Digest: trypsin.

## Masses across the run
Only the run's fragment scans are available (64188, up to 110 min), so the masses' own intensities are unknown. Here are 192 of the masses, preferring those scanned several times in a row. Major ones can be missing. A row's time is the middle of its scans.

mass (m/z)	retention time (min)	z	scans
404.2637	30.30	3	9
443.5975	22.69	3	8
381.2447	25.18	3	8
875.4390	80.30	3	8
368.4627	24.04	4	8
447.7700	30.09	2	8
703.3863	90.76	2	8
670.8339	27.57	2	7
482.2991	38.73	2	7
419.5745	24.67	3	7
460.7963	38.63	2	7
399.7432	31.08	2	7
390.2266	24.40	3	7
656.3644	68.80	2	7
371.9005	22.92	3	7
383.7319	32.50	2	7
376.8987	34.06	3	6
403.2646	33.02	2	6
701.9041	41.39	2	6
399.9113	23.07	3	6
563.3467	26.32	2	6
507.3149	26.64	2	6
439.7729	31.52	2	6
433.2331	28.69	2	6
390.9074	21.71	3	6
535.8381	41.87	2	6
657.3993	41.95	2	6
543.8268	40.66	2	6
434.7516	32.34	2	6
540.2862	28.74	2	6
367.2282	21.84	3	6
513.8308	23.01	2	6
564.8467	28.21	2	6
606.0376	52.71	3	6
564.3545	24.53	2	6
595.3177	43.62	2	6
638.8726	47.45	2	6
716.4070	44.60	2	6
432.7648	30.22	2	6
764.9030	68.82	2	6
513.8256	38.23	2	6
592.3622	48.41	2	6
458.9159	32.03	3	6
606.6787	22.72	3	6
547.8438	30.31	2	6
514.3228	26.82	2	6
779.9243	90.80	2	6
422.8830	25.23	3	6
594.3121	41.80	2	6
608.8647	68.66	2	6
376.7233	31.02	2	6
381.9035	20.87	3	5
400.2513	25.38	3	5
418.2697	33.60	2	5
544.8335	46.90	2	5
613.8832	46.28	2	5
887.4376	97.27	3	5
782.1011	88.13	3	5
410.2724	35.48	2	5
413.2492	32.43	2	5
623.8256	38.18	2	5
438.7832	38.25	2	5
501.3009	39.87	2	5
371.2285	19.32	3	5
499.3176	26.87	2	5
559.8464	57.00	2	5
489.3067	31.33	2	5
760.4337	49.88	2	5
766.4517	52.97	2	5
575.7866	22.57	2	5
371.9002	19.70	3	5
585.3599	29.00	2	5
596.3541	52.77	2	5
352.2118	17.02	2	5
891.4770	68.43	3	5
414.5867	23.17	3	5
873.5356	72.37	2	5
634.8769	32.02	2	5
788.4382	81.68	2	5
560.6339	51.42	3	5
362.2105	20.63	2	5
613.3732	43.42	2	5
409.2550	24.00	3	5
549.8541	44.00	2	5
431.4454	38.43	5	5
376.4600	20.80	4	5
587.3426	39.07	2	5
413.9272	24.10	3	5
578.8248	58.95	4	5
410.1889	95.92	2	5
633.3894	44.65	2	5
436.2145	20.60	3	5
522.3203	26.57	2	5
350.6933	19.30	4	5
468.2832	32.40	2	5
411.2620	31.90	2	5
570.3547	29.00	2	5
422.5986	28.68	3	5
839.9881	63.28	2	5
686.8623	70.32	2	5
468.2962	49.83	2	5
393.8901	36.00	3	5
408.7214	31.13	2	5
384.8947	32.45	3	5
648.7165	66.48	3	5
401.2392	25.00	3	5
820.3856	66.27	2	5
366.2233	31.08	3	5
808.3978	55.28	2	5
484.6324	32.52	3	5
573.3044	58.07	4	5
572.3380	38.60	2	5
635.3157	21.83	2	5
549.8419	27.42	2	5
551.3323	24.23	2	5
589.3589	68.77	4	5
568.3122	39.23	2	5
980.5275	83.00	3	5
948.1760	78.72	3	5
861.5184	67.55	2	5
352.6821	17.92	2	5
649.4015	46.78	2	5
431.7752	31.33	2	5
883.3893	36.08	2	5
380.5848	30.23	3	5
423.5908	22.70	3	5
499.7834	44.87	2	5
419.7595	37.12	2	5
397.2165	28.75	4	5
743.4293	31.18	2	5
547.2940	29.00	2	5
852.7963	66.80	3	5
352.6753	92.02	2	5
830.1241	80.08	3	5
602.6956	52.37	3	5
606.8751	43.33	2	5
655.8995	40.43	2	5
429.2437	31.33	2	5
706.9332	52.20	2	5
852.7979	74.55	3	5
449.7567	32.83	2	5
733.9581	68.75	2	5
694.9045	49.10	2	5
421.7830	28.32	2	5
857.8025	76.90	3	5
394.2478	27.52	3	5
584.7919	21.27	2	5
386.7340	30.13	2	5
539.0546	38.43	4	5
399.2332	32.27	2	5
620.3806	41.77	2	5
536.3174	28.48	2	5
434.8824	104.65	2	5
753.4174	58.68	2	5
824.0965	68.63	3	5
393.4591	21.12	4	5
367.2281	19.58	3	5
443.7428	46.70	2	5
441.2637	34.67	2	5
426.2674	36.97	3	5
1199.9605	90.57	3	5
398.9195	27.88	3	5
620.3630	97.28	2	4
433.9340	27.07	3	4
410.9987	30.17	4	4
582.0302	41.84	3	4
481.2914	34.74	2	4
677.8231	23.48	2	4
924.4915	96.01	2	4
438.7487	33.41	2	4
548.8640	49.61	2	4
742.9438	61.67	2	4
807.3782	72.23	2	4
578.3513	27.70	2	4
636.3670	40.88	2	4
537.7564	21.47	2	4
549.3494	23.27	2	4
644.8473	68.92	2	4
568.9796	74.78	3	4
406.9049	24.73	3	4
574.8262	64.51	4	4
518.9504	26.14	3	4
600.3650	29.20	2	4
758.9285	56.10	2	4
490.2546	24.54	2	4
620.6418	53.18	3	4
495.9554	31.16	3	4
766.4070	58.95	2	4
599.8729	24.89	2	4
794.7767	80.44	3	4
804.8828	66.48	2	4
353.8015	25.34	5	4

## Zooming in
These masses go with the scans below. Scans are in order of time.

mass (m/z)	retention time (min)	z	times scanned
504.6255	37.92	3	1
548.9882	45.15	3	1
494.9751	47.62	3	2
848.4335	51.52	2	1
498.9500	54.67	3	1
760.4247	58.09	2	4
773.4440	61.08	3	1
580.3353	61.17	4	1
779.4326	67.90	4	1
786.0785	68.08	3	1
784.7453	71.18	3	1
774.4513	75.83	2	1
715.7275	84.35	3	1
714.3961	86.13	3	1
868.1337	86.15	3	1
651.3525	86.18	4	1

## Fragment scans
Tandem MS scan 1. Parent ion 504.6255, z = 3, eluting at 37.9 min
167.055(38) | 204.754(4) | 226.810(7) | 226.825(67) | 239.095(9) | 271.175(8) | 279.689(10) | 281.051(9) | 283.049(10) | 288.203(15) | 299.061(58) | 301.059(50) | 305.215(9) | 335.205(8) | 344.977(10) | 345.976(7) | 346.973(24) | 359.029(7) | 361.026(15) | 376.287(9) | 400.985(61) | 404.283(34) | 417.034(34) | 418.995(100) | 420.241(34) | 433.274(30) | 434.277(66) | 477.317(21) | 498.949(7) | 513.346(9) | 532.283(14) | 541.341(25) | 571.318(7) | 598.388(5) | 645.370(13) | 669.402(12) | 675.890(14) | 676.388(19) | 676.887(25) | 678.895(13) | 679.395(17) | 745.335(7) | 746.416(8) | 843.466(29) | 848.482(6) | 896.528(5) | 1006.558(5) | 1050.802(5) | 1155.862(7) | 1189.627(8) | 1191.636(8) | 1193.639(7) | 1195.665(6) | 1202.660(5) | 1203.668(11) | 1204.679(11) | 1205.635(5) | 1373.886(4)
Suggested sequence: [+304.2071]-VHQPTLSAAQR
ID confidence: high, 99%
Explained peaks: {"b2++": 271.175, "intact tag": 305.215, "b3++": 335.205, "a1+": 376.287, "b1+": 404.283, "parent-NH3+++": 498.949, "a2+": 513.346, "y5+": 532.283, "b2+": 541.341, "y6+": 645.370, "b3+": 669.402, "y7+": 746.416, "y8+": 843.466}

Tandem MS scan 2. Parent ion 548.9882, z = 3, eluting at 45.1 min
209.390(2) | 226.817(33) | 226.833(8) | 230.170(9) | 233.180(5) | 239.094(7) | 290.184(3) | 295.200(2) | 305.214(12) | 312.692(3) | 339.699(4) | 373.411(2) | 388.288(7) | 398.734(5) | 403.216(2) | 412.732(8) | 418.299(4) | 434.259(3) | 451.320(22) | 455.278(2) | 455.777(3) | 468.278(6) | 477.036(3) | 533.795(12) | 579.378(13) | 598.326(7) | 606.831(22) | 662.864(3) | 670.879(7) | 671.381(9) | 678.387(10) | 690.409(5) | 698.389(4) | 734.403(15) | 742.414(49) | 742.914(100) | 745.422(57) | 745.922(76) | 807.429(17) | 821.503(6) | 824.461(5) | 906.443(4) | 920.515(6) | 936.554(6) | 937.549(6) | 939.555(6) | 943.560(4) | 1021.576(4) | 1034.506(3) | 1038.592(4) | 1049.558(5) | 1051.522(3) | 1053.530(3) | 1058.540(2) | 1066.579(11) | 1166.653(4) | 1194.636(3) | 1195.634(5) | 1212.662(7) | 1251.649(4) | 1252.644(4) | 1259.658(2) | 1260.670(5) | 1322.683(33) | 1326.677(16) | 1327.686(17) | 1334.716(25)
Suggested sequence: [+304.2071]-YRAELEQK[+304.2071]
ID confidence: high, 99%
Explained peaks: {"intact tag": 305.214, "b2++": 312.692, "b3-NH3++": 339.699, "b4++": 412.732, "y1+": 451.320, "b1+": 468.278, "b6++": 533.795, "y2+": 579.378, "b3-NH3+": 678.387, "y3-H2O+": 690.409, "b4-NH3+": 807.429, "y4+": 821.503, "b4+": 824.461, "b5-NH3+": 920.515, "b5+": 937.549, "y6+": 1021.576, "a6+": 1038.592, "b6-NH3+": 1049.558, "b6+": 1066.579, "a7+": 1166.653, "b7+": 1194.636}

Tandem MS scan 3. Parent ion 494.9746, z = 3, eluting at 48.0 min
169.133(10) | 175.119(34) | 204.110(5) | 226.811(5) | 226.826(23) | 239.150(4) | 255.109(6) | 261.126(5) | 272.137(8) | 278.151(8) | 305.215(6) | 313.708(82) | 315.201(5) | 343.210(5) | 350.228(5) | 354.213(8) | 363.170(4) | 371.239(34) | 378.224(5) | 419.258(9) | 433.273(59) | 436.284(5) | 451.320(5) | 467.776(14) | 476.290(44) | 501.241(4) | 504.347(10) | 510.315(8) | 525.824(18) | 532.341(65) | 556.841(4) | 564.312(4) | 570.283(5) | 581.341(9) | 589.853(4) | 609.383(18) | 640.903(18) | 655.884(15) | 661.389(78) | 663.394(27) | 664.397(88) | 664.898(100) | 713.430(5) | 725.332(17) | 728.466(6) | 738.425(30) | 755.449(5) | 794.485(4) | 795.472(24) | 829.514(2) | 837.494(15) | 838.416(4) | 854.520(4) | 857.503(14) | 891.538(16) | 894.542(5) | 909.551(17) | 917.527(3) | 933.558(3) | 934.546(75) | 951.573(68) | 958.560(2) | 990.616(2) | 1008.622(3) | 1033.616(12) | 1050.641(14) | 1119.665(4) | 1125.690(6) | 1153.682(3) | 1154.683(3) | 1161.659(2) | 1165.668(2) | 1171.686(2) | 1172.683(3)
Suggested sequence: [+304.2071]-QVPVEVRPVR
ID confidence: high, 99%
Explained peaks: {"y1+": 175.119, "intact tag": 305.215, "y5++": 313.708, "y3-NH3+": 354.213, "y3+": 371.239, "b1+": 433.273, "y8-NH3++": 467.776, "y8++": 476.290, "a2+": 504.347, "y4-NH3+": 510.315, "y9++": 525.824, "b2+": 532.341, "b7++": 556.841, "int PVEVR": 581.341, "y5-NH3+": 609.383, "b4+": 728.466, "y6-NH3+": 738.425, "y6+": 755.449, "a5+": 829.514, "y7-NH3+": 837.494, "y7+": 854.520, "b5+": 857.503, "y8-H2O+": 933.558, "y8-NH3+": 934.546, "y8+": 951.573, "y9-NH3+": 1033.616, "y9+": 1050.641}

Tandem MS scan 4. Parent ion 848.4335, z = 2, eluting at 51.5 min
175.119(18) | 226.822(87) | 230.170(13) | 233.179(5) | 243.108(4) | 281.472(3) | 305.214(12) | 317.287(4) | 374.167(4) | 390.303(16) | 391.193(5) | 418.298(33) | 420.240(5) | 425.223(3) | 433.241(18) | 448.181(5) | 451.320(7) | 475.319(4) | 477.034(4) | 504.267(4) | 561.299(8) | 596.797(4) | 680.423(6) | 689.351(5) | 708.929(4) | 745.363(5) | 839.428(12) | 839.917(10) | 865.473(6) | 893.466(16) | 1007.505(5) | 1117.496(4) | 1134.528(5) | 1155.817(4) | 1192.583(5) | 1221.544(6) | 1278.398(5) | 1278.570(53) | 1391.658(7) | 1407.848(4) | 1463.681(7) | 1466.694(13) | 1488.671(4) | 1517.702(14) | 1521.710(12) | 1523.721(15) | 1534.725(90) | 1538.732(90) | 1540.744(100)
Suggested sequence: [+304.2071]-IGSD[-18.0106]AYNQGLSER
ID confidence: fairly high, 85%
Explained peaks: {"y1+": 175.119, "intact tag": 305.214, "y3-NH3+": 374.167, "a1+": 390.303, "y3+": 391.193, "b1+": 418.298, "b2+": 475.319, "y5+": 561.299, "y6+": 689.351, "parent-H2O++": 839.428, "parent-NH3++": 839.917, "a6+": 865.473, "b6+": 893.466, "b7+": 1007.505, "y10-NH3+": 1117.496, "y10+": 1134.528, "b9+": 1192.583, "y11+": 1221.544, "y12+": 1278.570}

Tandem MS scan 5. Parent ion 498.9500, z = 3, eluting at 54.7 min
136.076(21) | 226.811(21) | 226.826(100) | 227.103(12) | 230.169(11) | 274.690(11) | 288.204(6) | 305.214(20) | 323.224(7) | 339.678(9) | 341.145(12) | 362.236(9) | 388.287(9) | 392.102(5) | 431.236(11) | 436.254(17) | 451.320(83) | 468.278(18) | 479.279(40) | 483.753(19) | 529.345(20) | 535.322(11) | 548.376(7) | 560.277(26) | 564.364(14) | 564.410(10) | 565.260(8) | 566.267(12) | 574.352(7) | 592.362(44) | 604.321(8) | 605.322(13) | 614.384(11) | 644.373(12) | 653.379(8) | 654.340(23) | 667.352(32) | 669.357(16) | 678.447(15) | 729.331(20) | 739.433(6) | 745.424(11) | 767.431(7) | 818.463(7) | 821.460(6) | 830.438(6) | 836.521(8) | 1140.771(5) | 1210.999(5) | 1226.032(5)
Suggested sequence: [+304.2071]-GFRADDIQIR
ID confidence: fairly high, 90%
Explained peaks: {"y2+": 288.204, "intact tag": 305.214, "b1+": 362.236, "b6++": 483.753, "y4+": 529.345, "b8++": 604.321, "y5+": 644.373, "y7+": 830.438}

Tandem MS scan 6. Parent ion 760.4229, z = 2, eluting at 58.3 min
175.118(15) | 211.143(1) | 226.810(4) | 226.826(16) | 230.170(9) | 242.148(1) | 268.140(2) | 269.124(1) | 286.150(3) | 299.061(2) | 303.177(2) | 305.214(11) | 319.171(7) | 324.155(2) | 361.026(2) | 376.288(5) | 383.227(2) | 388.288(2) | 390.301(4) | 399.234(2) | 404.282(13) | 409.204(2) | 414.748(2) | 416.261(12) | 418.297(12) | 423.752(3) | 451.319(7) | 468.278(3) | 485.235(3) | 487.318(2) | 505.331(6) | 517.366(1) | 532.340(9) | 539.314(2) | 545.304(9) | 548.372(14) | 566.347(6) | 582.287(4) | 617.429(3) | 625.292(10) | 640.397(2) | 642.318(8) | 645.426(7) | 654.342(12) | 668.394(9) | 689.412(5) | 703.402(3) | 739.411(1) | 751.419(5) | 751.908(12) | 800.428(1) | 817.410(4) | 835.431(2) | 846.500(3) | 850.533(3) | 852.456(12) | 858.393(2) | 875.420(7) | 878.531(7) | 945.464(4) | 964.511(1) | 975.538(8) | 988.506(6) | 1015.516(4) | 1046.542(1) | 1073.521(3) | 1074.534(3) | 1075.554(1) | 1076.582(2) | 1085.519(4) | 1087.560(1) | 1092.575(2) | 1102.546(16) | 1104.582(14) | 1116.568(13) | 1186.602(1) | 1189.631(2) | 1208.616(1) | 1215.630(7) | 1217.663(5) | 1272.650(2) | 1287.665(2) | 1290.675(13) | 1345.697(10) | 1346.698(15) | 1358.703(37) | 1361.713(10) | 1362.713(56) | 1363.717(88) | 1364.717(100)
Suggested sequence: [+304.2071]-LNLNSEELQR
ID confidence: high, 99%
Explained peaks: {"y1+": 175.118, "y2-NH3+": 286.150, "y2+": 303.177, "intact tag": 305.214, "a1+": 390.301, "y3-NH3+": 399.234, "y3+": 416.261, "b1+": 418.297, "b2+": 532.340, "y4+": 545.304, "a3+": 617.429, "b3+": 645.426, "parent-H2O++": 751.419, "parent-NH3++": 751.908, "b5+": 846.500, "y7-NH3+": 858.393, "y7+": 875.420, "b6+": 975.538, "y8+": 988.506, "a7+": 1076.582, "y9-NH3+": 1085.519, "b7-NH3+": 1087.560, "y9+": 1102.546, "b7+": 1104.582, "b8+": 1217.663}
Probably mixed in: [+304.2071]-YADYQQIQFNHDK[+304.2071], 3+, precursor 760.06. Ions: y1+ 451.319, b2+ 539.314, y2+ 566.347, b3+ 654.342, y3+ 703.402, b5+ 945.464, y5+ 964.511, b6+ 1073.521, y6+ 1092.575, b7+ 1186.602

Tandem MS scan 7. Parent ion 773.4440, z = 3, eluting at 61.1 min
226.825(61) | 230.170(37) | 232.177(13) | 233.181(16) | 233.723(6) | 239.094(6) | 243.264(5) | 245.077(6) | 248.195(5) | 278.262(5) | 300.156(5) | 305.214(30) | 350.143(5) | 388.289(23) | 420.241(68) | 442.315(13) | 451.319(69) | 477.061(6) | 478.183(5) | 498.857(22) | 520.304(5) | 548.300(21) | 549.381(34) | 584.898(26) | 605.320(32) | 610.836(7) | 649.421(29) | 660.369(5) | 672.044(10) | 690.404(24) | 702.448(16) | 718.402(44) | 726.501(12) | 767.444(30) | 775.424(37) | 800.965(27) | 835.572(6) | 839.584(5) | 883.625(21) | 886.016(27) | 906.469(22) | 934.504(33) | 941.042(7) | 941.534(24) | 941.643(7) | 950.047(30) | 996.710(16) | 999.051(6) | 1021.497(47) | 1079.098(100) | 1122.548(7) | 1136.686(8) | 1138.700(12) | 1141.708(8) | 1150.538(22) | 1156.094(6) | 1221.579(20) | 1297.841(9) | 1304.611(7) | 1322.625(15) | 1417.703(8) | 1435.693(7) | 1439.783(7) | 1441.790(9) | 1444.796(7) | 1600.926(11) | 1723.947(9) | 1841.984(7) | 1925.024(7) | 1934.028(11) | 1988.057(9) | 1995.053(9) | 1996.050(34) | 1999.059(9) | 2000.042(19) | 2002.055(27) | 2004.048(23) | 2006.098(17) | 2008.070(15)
Suggested sequence: [+304.2071]-DQGLGMDEATLK[+304.2071]K[+304.2071]
ID confidence: high, 99%
Explained peaks: {"int DE": 245.077, "intact tag": 305.214, "b1+": 420.241, "y2++": 442.315, "y1+": 451.319, "y3++": 498.857, "a2+": 520.304, "b2+": 548.300, "y4++": 549.381, "y5++": 584.898, "b3+": 605.320, "y6++": 649.421, "b4+": 718.402, "parent-H2O+++": 767.444, "b5+": 775.424, "y9++": 800.965, "y2+": 883.625, "y11++": 886.016, "b6+": 906.469, "b12++": 934.504, "y12-H2O++": 941.042, "y12-NH3++": 941.534, "y12++": 950.047, "y3+": 996.710, "b7+": 1021.497, "a8+": 1122.548, "b8+": 1150.538, "b9+": 1221.579, "y6+": 1297.841, "b10-H2O+": 1304.611, "b10+": 1322.625, "b11-H2O+": 1417.703, "b11+": 1435.693, "y9+": 1600.926}

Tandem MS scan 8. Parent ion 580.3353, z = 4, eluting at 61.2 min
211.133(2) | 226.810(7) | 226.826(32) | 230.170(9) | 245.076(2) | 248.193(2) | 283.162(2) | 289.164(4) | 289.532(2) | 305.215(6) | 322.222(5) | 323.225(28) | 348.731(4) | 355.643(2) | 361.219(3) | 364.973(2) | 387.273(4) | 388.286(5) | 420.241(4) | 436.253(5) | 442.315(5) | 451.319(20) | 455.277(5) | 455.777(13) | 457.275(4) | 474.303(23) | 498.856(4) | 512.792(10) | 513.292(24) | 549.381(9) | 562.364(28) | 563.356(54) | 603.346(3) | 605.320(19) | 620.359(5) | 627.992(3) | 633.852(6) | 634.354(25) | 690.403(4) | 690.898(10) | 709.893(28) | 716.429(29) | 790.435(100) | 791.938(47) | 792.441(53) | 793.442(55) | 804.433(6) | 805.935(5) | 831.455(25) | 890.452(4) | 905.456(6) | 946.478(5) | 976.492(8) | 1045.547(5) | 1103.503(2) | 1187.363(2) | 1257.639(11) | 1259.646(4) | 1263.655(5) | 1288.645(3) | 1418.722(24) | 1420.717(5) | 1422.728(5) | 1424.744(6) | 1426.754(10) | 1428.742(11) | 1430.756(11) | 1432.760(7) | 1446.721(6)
The same neutral mass as scan 7, in a different charge state and at about the same time. Recurring here: scan 7's b1+, b3+, y1+, y2++, y3++ and y4++.
Suggested sequence: [+304.2071]-DQGLGMDEATLK[+304.2071]K[+304.2071]
ID confidence: fairly high, 90%
Explained peaks: {"intact tag": 305.215, "b1+": 420.241, "y2++": 442.315, "y1+": 451.319, "y3++": 498.856, "y4++": 549.381, "b3+": 605.320}

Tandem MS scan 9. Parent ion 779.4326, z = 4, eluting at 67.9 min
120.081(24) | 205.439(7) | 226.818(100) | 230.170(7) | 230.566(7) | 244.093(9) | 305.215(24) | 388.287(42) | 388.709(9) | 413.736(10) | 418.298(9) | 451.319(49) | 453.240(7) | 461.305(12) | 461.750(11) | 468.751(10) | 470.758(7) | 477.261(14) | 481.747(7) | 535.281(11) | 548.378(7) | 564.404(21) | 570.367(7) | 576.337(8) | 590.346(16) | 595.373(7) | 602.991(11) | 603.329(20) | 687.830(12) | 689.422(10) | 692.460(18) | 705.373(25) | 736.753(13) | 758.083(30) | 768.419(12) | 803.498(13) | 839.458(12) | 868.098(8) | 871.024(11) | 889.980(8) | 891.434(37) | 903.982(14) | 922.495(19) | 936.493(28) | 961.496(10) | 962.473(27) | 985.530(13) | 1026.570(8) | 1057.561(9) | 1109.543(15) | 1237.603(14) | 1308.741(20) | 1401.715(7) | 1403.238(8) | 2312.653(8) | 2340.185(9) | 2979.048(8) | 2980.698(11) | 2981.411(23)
Suggested sequence: [+304.2071]-GDIDAN[+0.9840]AFQHK[+304.2071]PYLDQQLK[+304.2071]
ID confidence: low, 50%
Lower-ranked matches: [+304.2071]-GDIDAN[+0.9840]AFQHK[+304.2071]PYLDQQIK[+304.2071], low, 50%
Explained peaks under the best match: {"immonium F": 120.081, "intact tag": 305.215, "y1+": 451.319, "b2+": 477.261, "y2+": 564.404, "b3+": 590.346, "b11+++": 602.991, "b11+++ isotope": 603.329, "b10++": 687.830, "y3+": 692.460, "b4+": 705.373, "y4-NH3+": 803.498, "y9++": 871.024, "b6+": 891.434, "b11++": 903.982, "b7+": 962.473, "b8+": 1109.543, "b9+": 1237.603, "y8+": 1308.741}

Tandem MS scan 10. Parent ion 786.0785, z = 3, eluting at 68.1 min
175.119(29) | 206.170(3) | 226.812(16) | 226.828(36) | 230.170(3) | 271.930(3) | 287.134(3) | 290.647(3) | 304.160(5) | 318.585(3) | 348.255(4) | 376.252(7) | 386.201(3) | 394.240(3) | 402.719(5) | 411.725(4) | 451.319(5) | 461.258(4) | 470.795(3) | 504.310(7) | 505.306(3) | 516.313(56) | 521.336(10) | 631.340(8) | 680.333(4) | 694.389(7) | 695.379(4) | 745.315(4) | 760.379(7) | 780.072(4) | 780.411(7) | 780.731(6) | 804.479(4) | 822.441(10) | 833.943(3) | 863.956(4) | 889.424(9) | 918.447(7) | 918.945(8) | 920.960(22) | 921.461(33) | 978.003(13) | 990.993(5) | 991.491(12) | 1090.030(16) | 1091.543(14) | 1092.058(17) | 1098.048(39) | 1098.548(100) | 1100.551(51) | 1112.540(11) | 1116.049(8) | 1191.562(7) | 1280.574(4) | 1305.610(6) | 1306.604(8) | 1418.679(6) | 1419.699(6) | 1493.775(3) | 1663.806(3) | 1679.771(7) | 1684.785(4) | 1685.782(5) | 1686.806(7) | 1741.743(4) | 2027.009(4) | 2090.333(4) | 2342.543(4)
Suggested sequence: [+304.2071]-AGAW[+3.9949]QVINYREEDLVER
ID confidence: fairly high, 90%
Explained peaks: {"y1+": 175.119, "y2-NH3+": 287.134, "y2+": 304.160, "a1+": 348.255, "b1+": 376.252, "y3-NH3+": 386.201, "b3+": 504.310, "y4+": 516.313, "y5+": 631.340, "b4+": 694.389, "y6+": 760.379, "parent-H2O+++": 780.072, "parent-H2O+++ isotope": 780.411, "b5+": 822.441, "y7+": 889.424, "y14-NH3++": 918.447, "y14-NH3++ isotope": 918.945, "b13++": 920.960, "b13++ isotope": 921.461, "y16++": 990.993, "y9-NH3+": 1191.562, "y10-NH3+": 1305.610, "y10-NH3+ isotope": 1306.604, "y11-NH3+": 1418.679}

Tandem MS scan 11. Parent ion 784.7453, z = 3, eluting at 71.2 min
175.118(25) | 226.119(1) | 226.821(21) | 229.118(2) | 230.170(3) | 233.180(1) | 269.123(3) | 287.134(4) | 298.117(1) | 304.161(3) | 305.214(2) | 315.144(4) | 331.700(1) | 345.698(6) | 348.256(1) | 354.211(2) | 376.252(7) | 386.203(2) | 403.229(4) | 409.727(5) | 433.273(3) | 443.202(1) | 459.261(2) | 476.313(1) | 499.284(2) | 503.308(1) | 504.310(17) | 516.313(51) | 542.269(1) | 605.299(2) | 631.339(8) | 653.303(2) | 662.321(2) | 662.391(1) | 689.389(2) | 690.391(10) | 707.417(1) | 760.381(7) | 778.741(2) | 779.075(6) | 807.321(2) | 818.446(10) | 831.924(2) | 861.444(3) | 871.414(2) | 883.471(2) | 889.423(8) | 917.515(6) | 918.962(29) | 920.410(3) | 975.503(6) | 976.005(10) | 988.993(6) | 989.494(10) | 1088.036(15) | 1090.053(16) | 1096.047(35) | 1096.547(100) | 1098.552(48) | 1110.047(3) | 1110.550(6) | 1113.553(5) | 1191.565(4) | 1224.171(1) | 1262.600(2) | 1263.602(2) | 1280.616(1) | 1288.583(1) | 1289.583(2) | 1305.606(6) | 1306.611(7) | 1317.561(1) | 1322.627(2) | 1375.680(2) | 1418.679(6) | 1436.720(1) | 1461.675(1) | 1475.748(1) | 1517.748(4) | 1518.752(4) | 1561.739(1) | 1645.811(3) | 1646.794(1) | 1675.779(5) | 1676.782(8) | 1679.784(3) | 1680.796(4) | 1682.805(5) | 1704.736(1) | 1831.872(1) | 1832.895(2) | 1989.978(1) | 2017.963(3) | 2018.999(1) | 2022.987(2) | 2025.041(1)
Compared with scan 10, the neutral mass is about 4.00 Da lighter. The peaks in common include that scan's b1+, b3+, y1+, y2+, y4+, y5+, y6+ and y7+. Moved by the same mass, divided by the ion's charge: that scan's b4+ to 690.391, b5+ to 818.446, b13++ to 918.962, y16++ to 988.993.
Suggested sequence: [+304.2071]-AGAWQVINYREEDLVER
ID confidence: high, 99%
Explained peaks: {"y1+": 175.118, "y2-NH3+": 287.134, "y2+": 304.161, "intact tag": 305.214, "int GAW": 315.144, "a1+": 348.256, "b1+": 376.252, "y3-NH3+": 386.203, "y3+": 403.229, "b2+": 433.273, "int GAWQ": 443.202, "a3+": 476.313, "y4-NH3+": 499.284, "b3+": 504.310, "y4+": 516.313, "y5+": 631.339, "y10-NH3++": 653.303, "a4+": 662.391, "b4+": 690.391, "y6+": 760.381, "parent-H2O+++": 778.741, "parent-NH3+++": 779.075, "b5+": 818.446, "y13++": 831.924, "b12++": 861.444, "y7-H2O+": 871.414, "y7+": 889.423, "b6+": 917.515, "b13++": 918.962, "b14++": 975.503, "b14++ isotope": 976.005, "y16++": 988.993, "y16++ isotope": 989.494, "y9-NH3+": 1191.565, "y10-NH3+": 1305.606, "y10-NH3+ isotope": 1306.611, "y10+": 1322.627, "y11-NH3+": 1418.679, "y12-NH3+": 1517.748, "y12-NH3+ isotope": 1518.752, "y13-NH3+": 1645.811}

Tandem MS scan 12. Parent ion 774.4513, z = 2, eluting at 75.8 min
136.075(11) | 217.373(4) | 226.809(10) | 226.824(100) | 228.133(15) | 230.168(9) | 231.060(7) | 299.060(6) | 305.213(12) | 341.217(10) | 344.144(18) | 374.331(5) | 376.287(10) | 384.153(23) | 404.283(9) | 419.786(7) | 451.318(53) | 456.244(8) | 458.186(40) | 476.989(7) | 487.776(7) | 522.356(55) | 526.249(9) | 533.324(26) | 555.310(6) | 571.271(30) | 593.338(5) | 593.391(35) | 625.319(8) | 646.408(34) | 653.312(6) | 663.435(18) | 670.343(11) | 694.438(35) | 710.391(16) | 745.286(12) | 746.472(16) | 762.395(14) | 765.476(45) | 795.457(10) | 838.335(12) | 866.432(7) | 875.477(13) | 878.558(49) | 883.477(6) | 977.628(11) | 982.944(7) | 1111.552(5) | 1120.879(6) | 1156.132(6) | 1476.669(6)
Suggested sequence: DDLNLVLATAAK[+304.2071]
ID confidence: high, 99%
Explained peaks: {"int LN": 228.133, "b2+": 231.060, "intact tag": 305.213, "int LNL": 341.217, "b3+": 344.144, "y1+": 451.318, "int DLNL": 456.244, "b4+": 458.186, "y2+": 522.356, "b5+": 571.271, "y3+": 593.391, "b6-NH3+": 653.312, "b6+": 670.343, "y4+": 694.438, "y5+": 765.476, "y6+": 878.558, "y7+": 977.628}

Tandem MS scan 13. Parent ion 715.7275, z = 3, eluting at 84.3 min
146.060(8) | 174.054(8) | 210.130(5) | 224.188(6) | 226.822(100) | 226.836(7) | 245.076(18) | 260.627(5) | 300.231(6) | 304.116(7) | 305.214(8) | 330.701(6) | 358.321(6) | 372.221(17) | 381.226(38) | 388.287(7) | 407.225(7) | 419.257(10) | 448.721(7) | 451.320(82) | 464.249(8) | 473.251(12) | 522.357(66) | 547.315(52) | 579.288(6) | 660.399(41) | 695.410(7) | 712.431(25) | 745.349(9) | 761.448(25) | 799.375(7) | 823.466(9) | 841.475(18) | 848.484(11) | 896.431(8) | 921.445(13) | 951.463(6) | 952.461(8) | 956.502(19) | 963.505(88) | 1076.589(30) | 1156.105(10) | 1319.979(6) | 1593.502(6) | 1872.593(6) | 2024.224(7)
Suggested sequence: [+304.2071]-NQLTSDLLDEW[+3.9949]AK[+304.2071]
ID confidence: fairly high, 90%
Explained peaks: {"int DE": 245.076, "int TSD": 304.116, "intact tag": 305.214, "b1+": 419.257, "y1+": 451.320, "y2+": 522.357, "b2+": 547.315, "b3+": 660.399, "y3-NH3+": 695.410, "y3+": 712.431, "b4+": 761.448, "y4-H2O+": 823.466, "y4+": 841.475, "b5+": 848.484, "y5+": 956.502, "b6+": 963.505, "b7+": 1076.589}

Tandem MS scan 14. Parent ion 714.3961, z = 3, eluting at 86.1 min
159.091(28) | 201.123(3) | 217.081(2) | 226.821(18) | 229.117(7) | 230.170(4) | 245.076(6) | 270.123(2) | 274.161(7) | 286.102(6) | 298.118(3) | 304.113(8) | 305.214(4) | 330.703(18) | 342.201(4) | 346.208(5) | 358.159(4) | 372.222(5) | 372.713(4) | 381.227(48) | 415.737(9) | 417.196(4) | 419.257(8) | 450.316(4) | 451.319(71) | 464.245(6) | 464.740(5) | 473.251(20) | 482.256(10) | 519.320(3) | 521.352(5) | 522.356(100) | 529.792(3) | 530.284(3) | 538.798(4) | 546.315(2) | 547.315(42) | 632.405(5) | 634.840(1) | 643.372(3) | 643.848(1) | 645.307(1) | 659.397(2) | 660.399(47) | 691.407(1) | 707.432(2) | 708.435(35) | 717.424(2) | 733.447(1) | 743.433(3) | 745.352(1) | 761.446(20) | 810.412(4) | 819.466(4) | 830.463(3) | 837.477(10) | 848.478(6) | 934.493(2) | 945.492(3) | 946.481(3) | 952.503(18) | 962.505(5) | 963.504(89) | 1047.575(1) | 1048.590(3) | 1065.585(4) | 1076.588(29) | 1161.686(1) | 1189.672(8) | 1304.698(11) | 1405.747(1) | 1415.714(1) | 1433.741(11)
Relative to scan 13, this peptide measures about 3.99 Da lighter. Recurring here: that scan's b2+, b3+, b4+, b5+, b6+, b7+, y1+ and y2+. Moved by the same mass: scan 13's y3+ to 708.435, y4+ to 837.477, y5+ to 952.503.
Suggested sequence: [+304.2071]-NQLTSDLLDEWAK[+304.2071]
ID confidence: high, 99%
Explained peaks: {"immonium W": 159.091, "int DL-CO": 201.123, "int DE-CO": 217.081, "int DL": 229.117, "int DE": 245.076, "int TSD-H2O": 286.102, "int TSD": 304.113, "intact tag": 305.214, "int DLL": 342.201, "y3-NH3++": 346.208, "int LDE": 358.159, "int LTSD": 417.196, "b1+": 419.257, "y1+": 451.319, "a2+": 519.320, "y2+": 522.356, "b2-NH3+": 530.284, "b2+": 547.315, "a3+": 632.405, "b3-NH3+": 643.372, "b3+": 660.399, "y3-NH3+": 691.407, "y3+": 708.435, "a4+": 733.447, "b4-H2O+": 743.433, "b4+": 761.446, "y4-H2O+": 819.466, "b5-H2O+": 830.463, "y4+": 837.477, "b5+": 848.478, "y5-H2O+": 934.493, "b6-H2O+": 945.492, "b6-NH3+": 946.481, "y5+": 952.503, "b6+": 963.504, "y6-H2O+": 1047.575, "a7+": 1048.590, "y6+": 1065.585, "b7+": 1076.588, "b8+": 1189.672, "b9+": 1304.698, "a10+": 1405.747, "b10+": 1433.741}

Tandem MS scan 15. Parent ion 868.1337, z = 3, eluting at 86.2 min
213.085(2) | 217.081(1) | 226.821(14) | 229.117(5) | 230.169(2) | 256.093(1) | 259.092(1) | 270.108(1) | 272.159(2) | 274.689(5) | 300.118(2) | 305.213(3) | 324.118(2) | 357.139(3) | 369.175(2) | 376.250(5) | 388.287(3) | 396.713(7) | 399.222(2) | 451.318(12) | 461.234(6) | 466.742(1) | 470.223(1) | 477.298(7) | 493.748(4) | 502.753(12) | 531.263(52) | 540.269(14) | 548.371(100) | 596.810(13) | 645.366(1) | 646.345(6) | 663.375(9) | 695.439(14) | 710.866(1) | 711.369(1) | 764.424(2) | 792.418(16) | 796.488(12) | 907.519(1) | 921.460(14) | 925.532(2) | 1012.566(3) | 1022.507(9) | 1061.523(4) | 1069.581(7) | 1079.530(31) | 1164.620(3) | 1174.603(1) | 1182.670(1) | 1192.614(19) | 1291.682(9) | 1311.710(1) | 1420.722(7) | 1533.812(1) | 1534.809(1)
Suggested sequence: [+304.2071]-ATWEETGLVELGSETFPK[+304.2071]
ID confidence: high, 99%
Explained peaks: {"int SE": 217.081, "int VE": 229.117, "int EE": 259.092, "int TGL": 272.159, "y2++": 274.689, "intact tag": 305.213, "b1+": 376.250, "int GLVE": 399.222, "y1+": 451.318, "b2+": 477.298, "y2+": 548.371, "b3-H2O+": 645.366, "b3+": 663.375, "y3+": 695.439, "a4+": 764.424, "b4+": 792.418, "y4+": 796.488, "y5-H2O+": 907.519, "b5+": 921.460, "y5+": 925.532, "y6+": 1012.566, "b6+": 1022.507, "b7-H2O+": 1061.523, "y7+": 1069.581, "b7+": 1079.530, "a8+": 1164.620, "b8-H2O+": 1174.603, "y8+": 1182.670, "b8+": 1192.614, "b9+": 1291.682, "y9+": 1311.710, "b10+": 1420.722, "b11+": 1533.812, "b11+ isotope": 1534.809}

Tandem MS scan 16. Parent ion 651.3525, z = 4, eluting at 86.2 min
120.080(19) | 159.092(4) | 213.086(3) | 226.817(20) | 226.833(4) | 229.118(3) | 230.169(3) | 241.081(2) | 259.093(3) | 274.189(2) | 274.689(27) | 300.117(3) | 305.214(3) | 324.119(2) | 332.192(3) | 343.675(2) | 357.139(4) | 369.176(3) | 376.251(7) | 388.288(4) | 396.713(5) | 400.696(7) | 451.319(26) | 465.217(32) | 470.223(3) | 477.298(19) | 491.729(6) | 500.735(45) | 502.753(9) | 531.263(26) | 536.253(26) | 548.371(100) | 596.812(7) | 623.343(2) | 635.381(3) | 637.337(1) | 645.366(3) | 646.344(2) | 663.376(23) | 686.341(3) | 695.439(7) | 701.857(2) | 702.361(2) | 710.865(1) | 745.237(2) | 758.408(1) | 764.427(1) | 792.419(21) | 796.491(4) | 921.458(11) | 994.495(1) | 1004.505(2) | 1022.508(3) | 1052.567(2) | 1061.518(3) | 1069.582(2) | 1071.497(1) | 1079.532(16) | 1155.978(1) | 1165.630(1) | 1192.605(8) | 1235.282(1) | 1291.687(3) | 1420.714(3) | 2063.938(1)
Same neutral mass as scan 15, at another charge and at about the same time. The peaks in common include scan 15's b9+, b10+, y1+, y2+, y2++, y3+, y4+ and y7+.
Suggested sequence: [+304.2071]-ATWEETGLVELGSETFPK[+304.2071]
ID confidence: high, 99%
Explained peaks: {"immonium F": 120.080, "immonium W": 159.092, "int VE": 229.118, "int EE-H2O": 241.081, "int EE": 259.093, "y2++": 274.689, "intact tag": 305.214, "b1+": 376.251, "y1+": 451.319, "b2+": 477.298, "y2+": 548.371, "a3+": 635.381, "b3-H2O+": 645.366, "b3+": 663.376, "y3+": 695.439, "a4+": 764.427, "b4+": 792.419, "y4+": 796.491, "b5+": 921.458, "b6-H2O+": 1004.505, "b6+": 1022.508, "b7-H2O+": 1061.518, "y7+": 1069.582, "b7+": 1079.532, "y8-NH3+": 1165.630, "b8+": 1192.605, "b9+": 1291.687, "b10+": 1420.714}

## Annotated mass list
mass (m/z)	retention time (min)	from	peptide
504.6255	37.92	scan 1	[+304.2071]-VHQPTLSAAQR
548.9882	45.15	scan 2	[+304.2071]-YRAELEQK[+304.2071]
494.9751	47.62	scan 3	[+304.2071]-QVPVEVRPVR
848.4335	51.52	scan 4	[+304.2071]-IGSD[-18.0106]AYNQGLSER
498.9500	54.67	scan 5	[+304.2071]-GFRADDIQIR
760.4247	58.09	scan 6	[+304.2071]-LNLNSEELQR
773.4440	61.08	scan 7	[+304.2071]-DQGLGMDEATLK[+304.2071]K[+304.2071]
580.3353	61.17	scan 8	[+304.2071]-DQGLGMDEATLK[+304.2071]K[+304.2071]
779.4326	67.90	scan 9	[+304.2071]-GDIDAN[+0.9840]AFQHK[+304.2071]PYLDQQLK[+304.2071] (I or L uncertain)
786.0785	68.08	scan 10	[+304.2071]-AGAW[+3.9949]QVINYREEDLVER
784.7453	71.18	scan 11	[+304.2071]-AGAWQVINYREEDLVER
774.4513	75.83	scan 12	DDLNLVLATAAK[+304.2071]
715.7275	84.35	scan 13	[+304.2071]-NQLTSDLLDEW[+3.9949]AK[+304.2071]
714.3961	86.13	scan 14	[+304.2071]-NQLTSDLLDEWAK[+304.2071]
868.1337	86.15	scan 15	[+304.2071]-ATWEETGLVELGSETFPK[+304.2071]
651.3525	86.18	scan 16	[+304.2071]-ATWEETGLVELGSETFPK[+304.2071]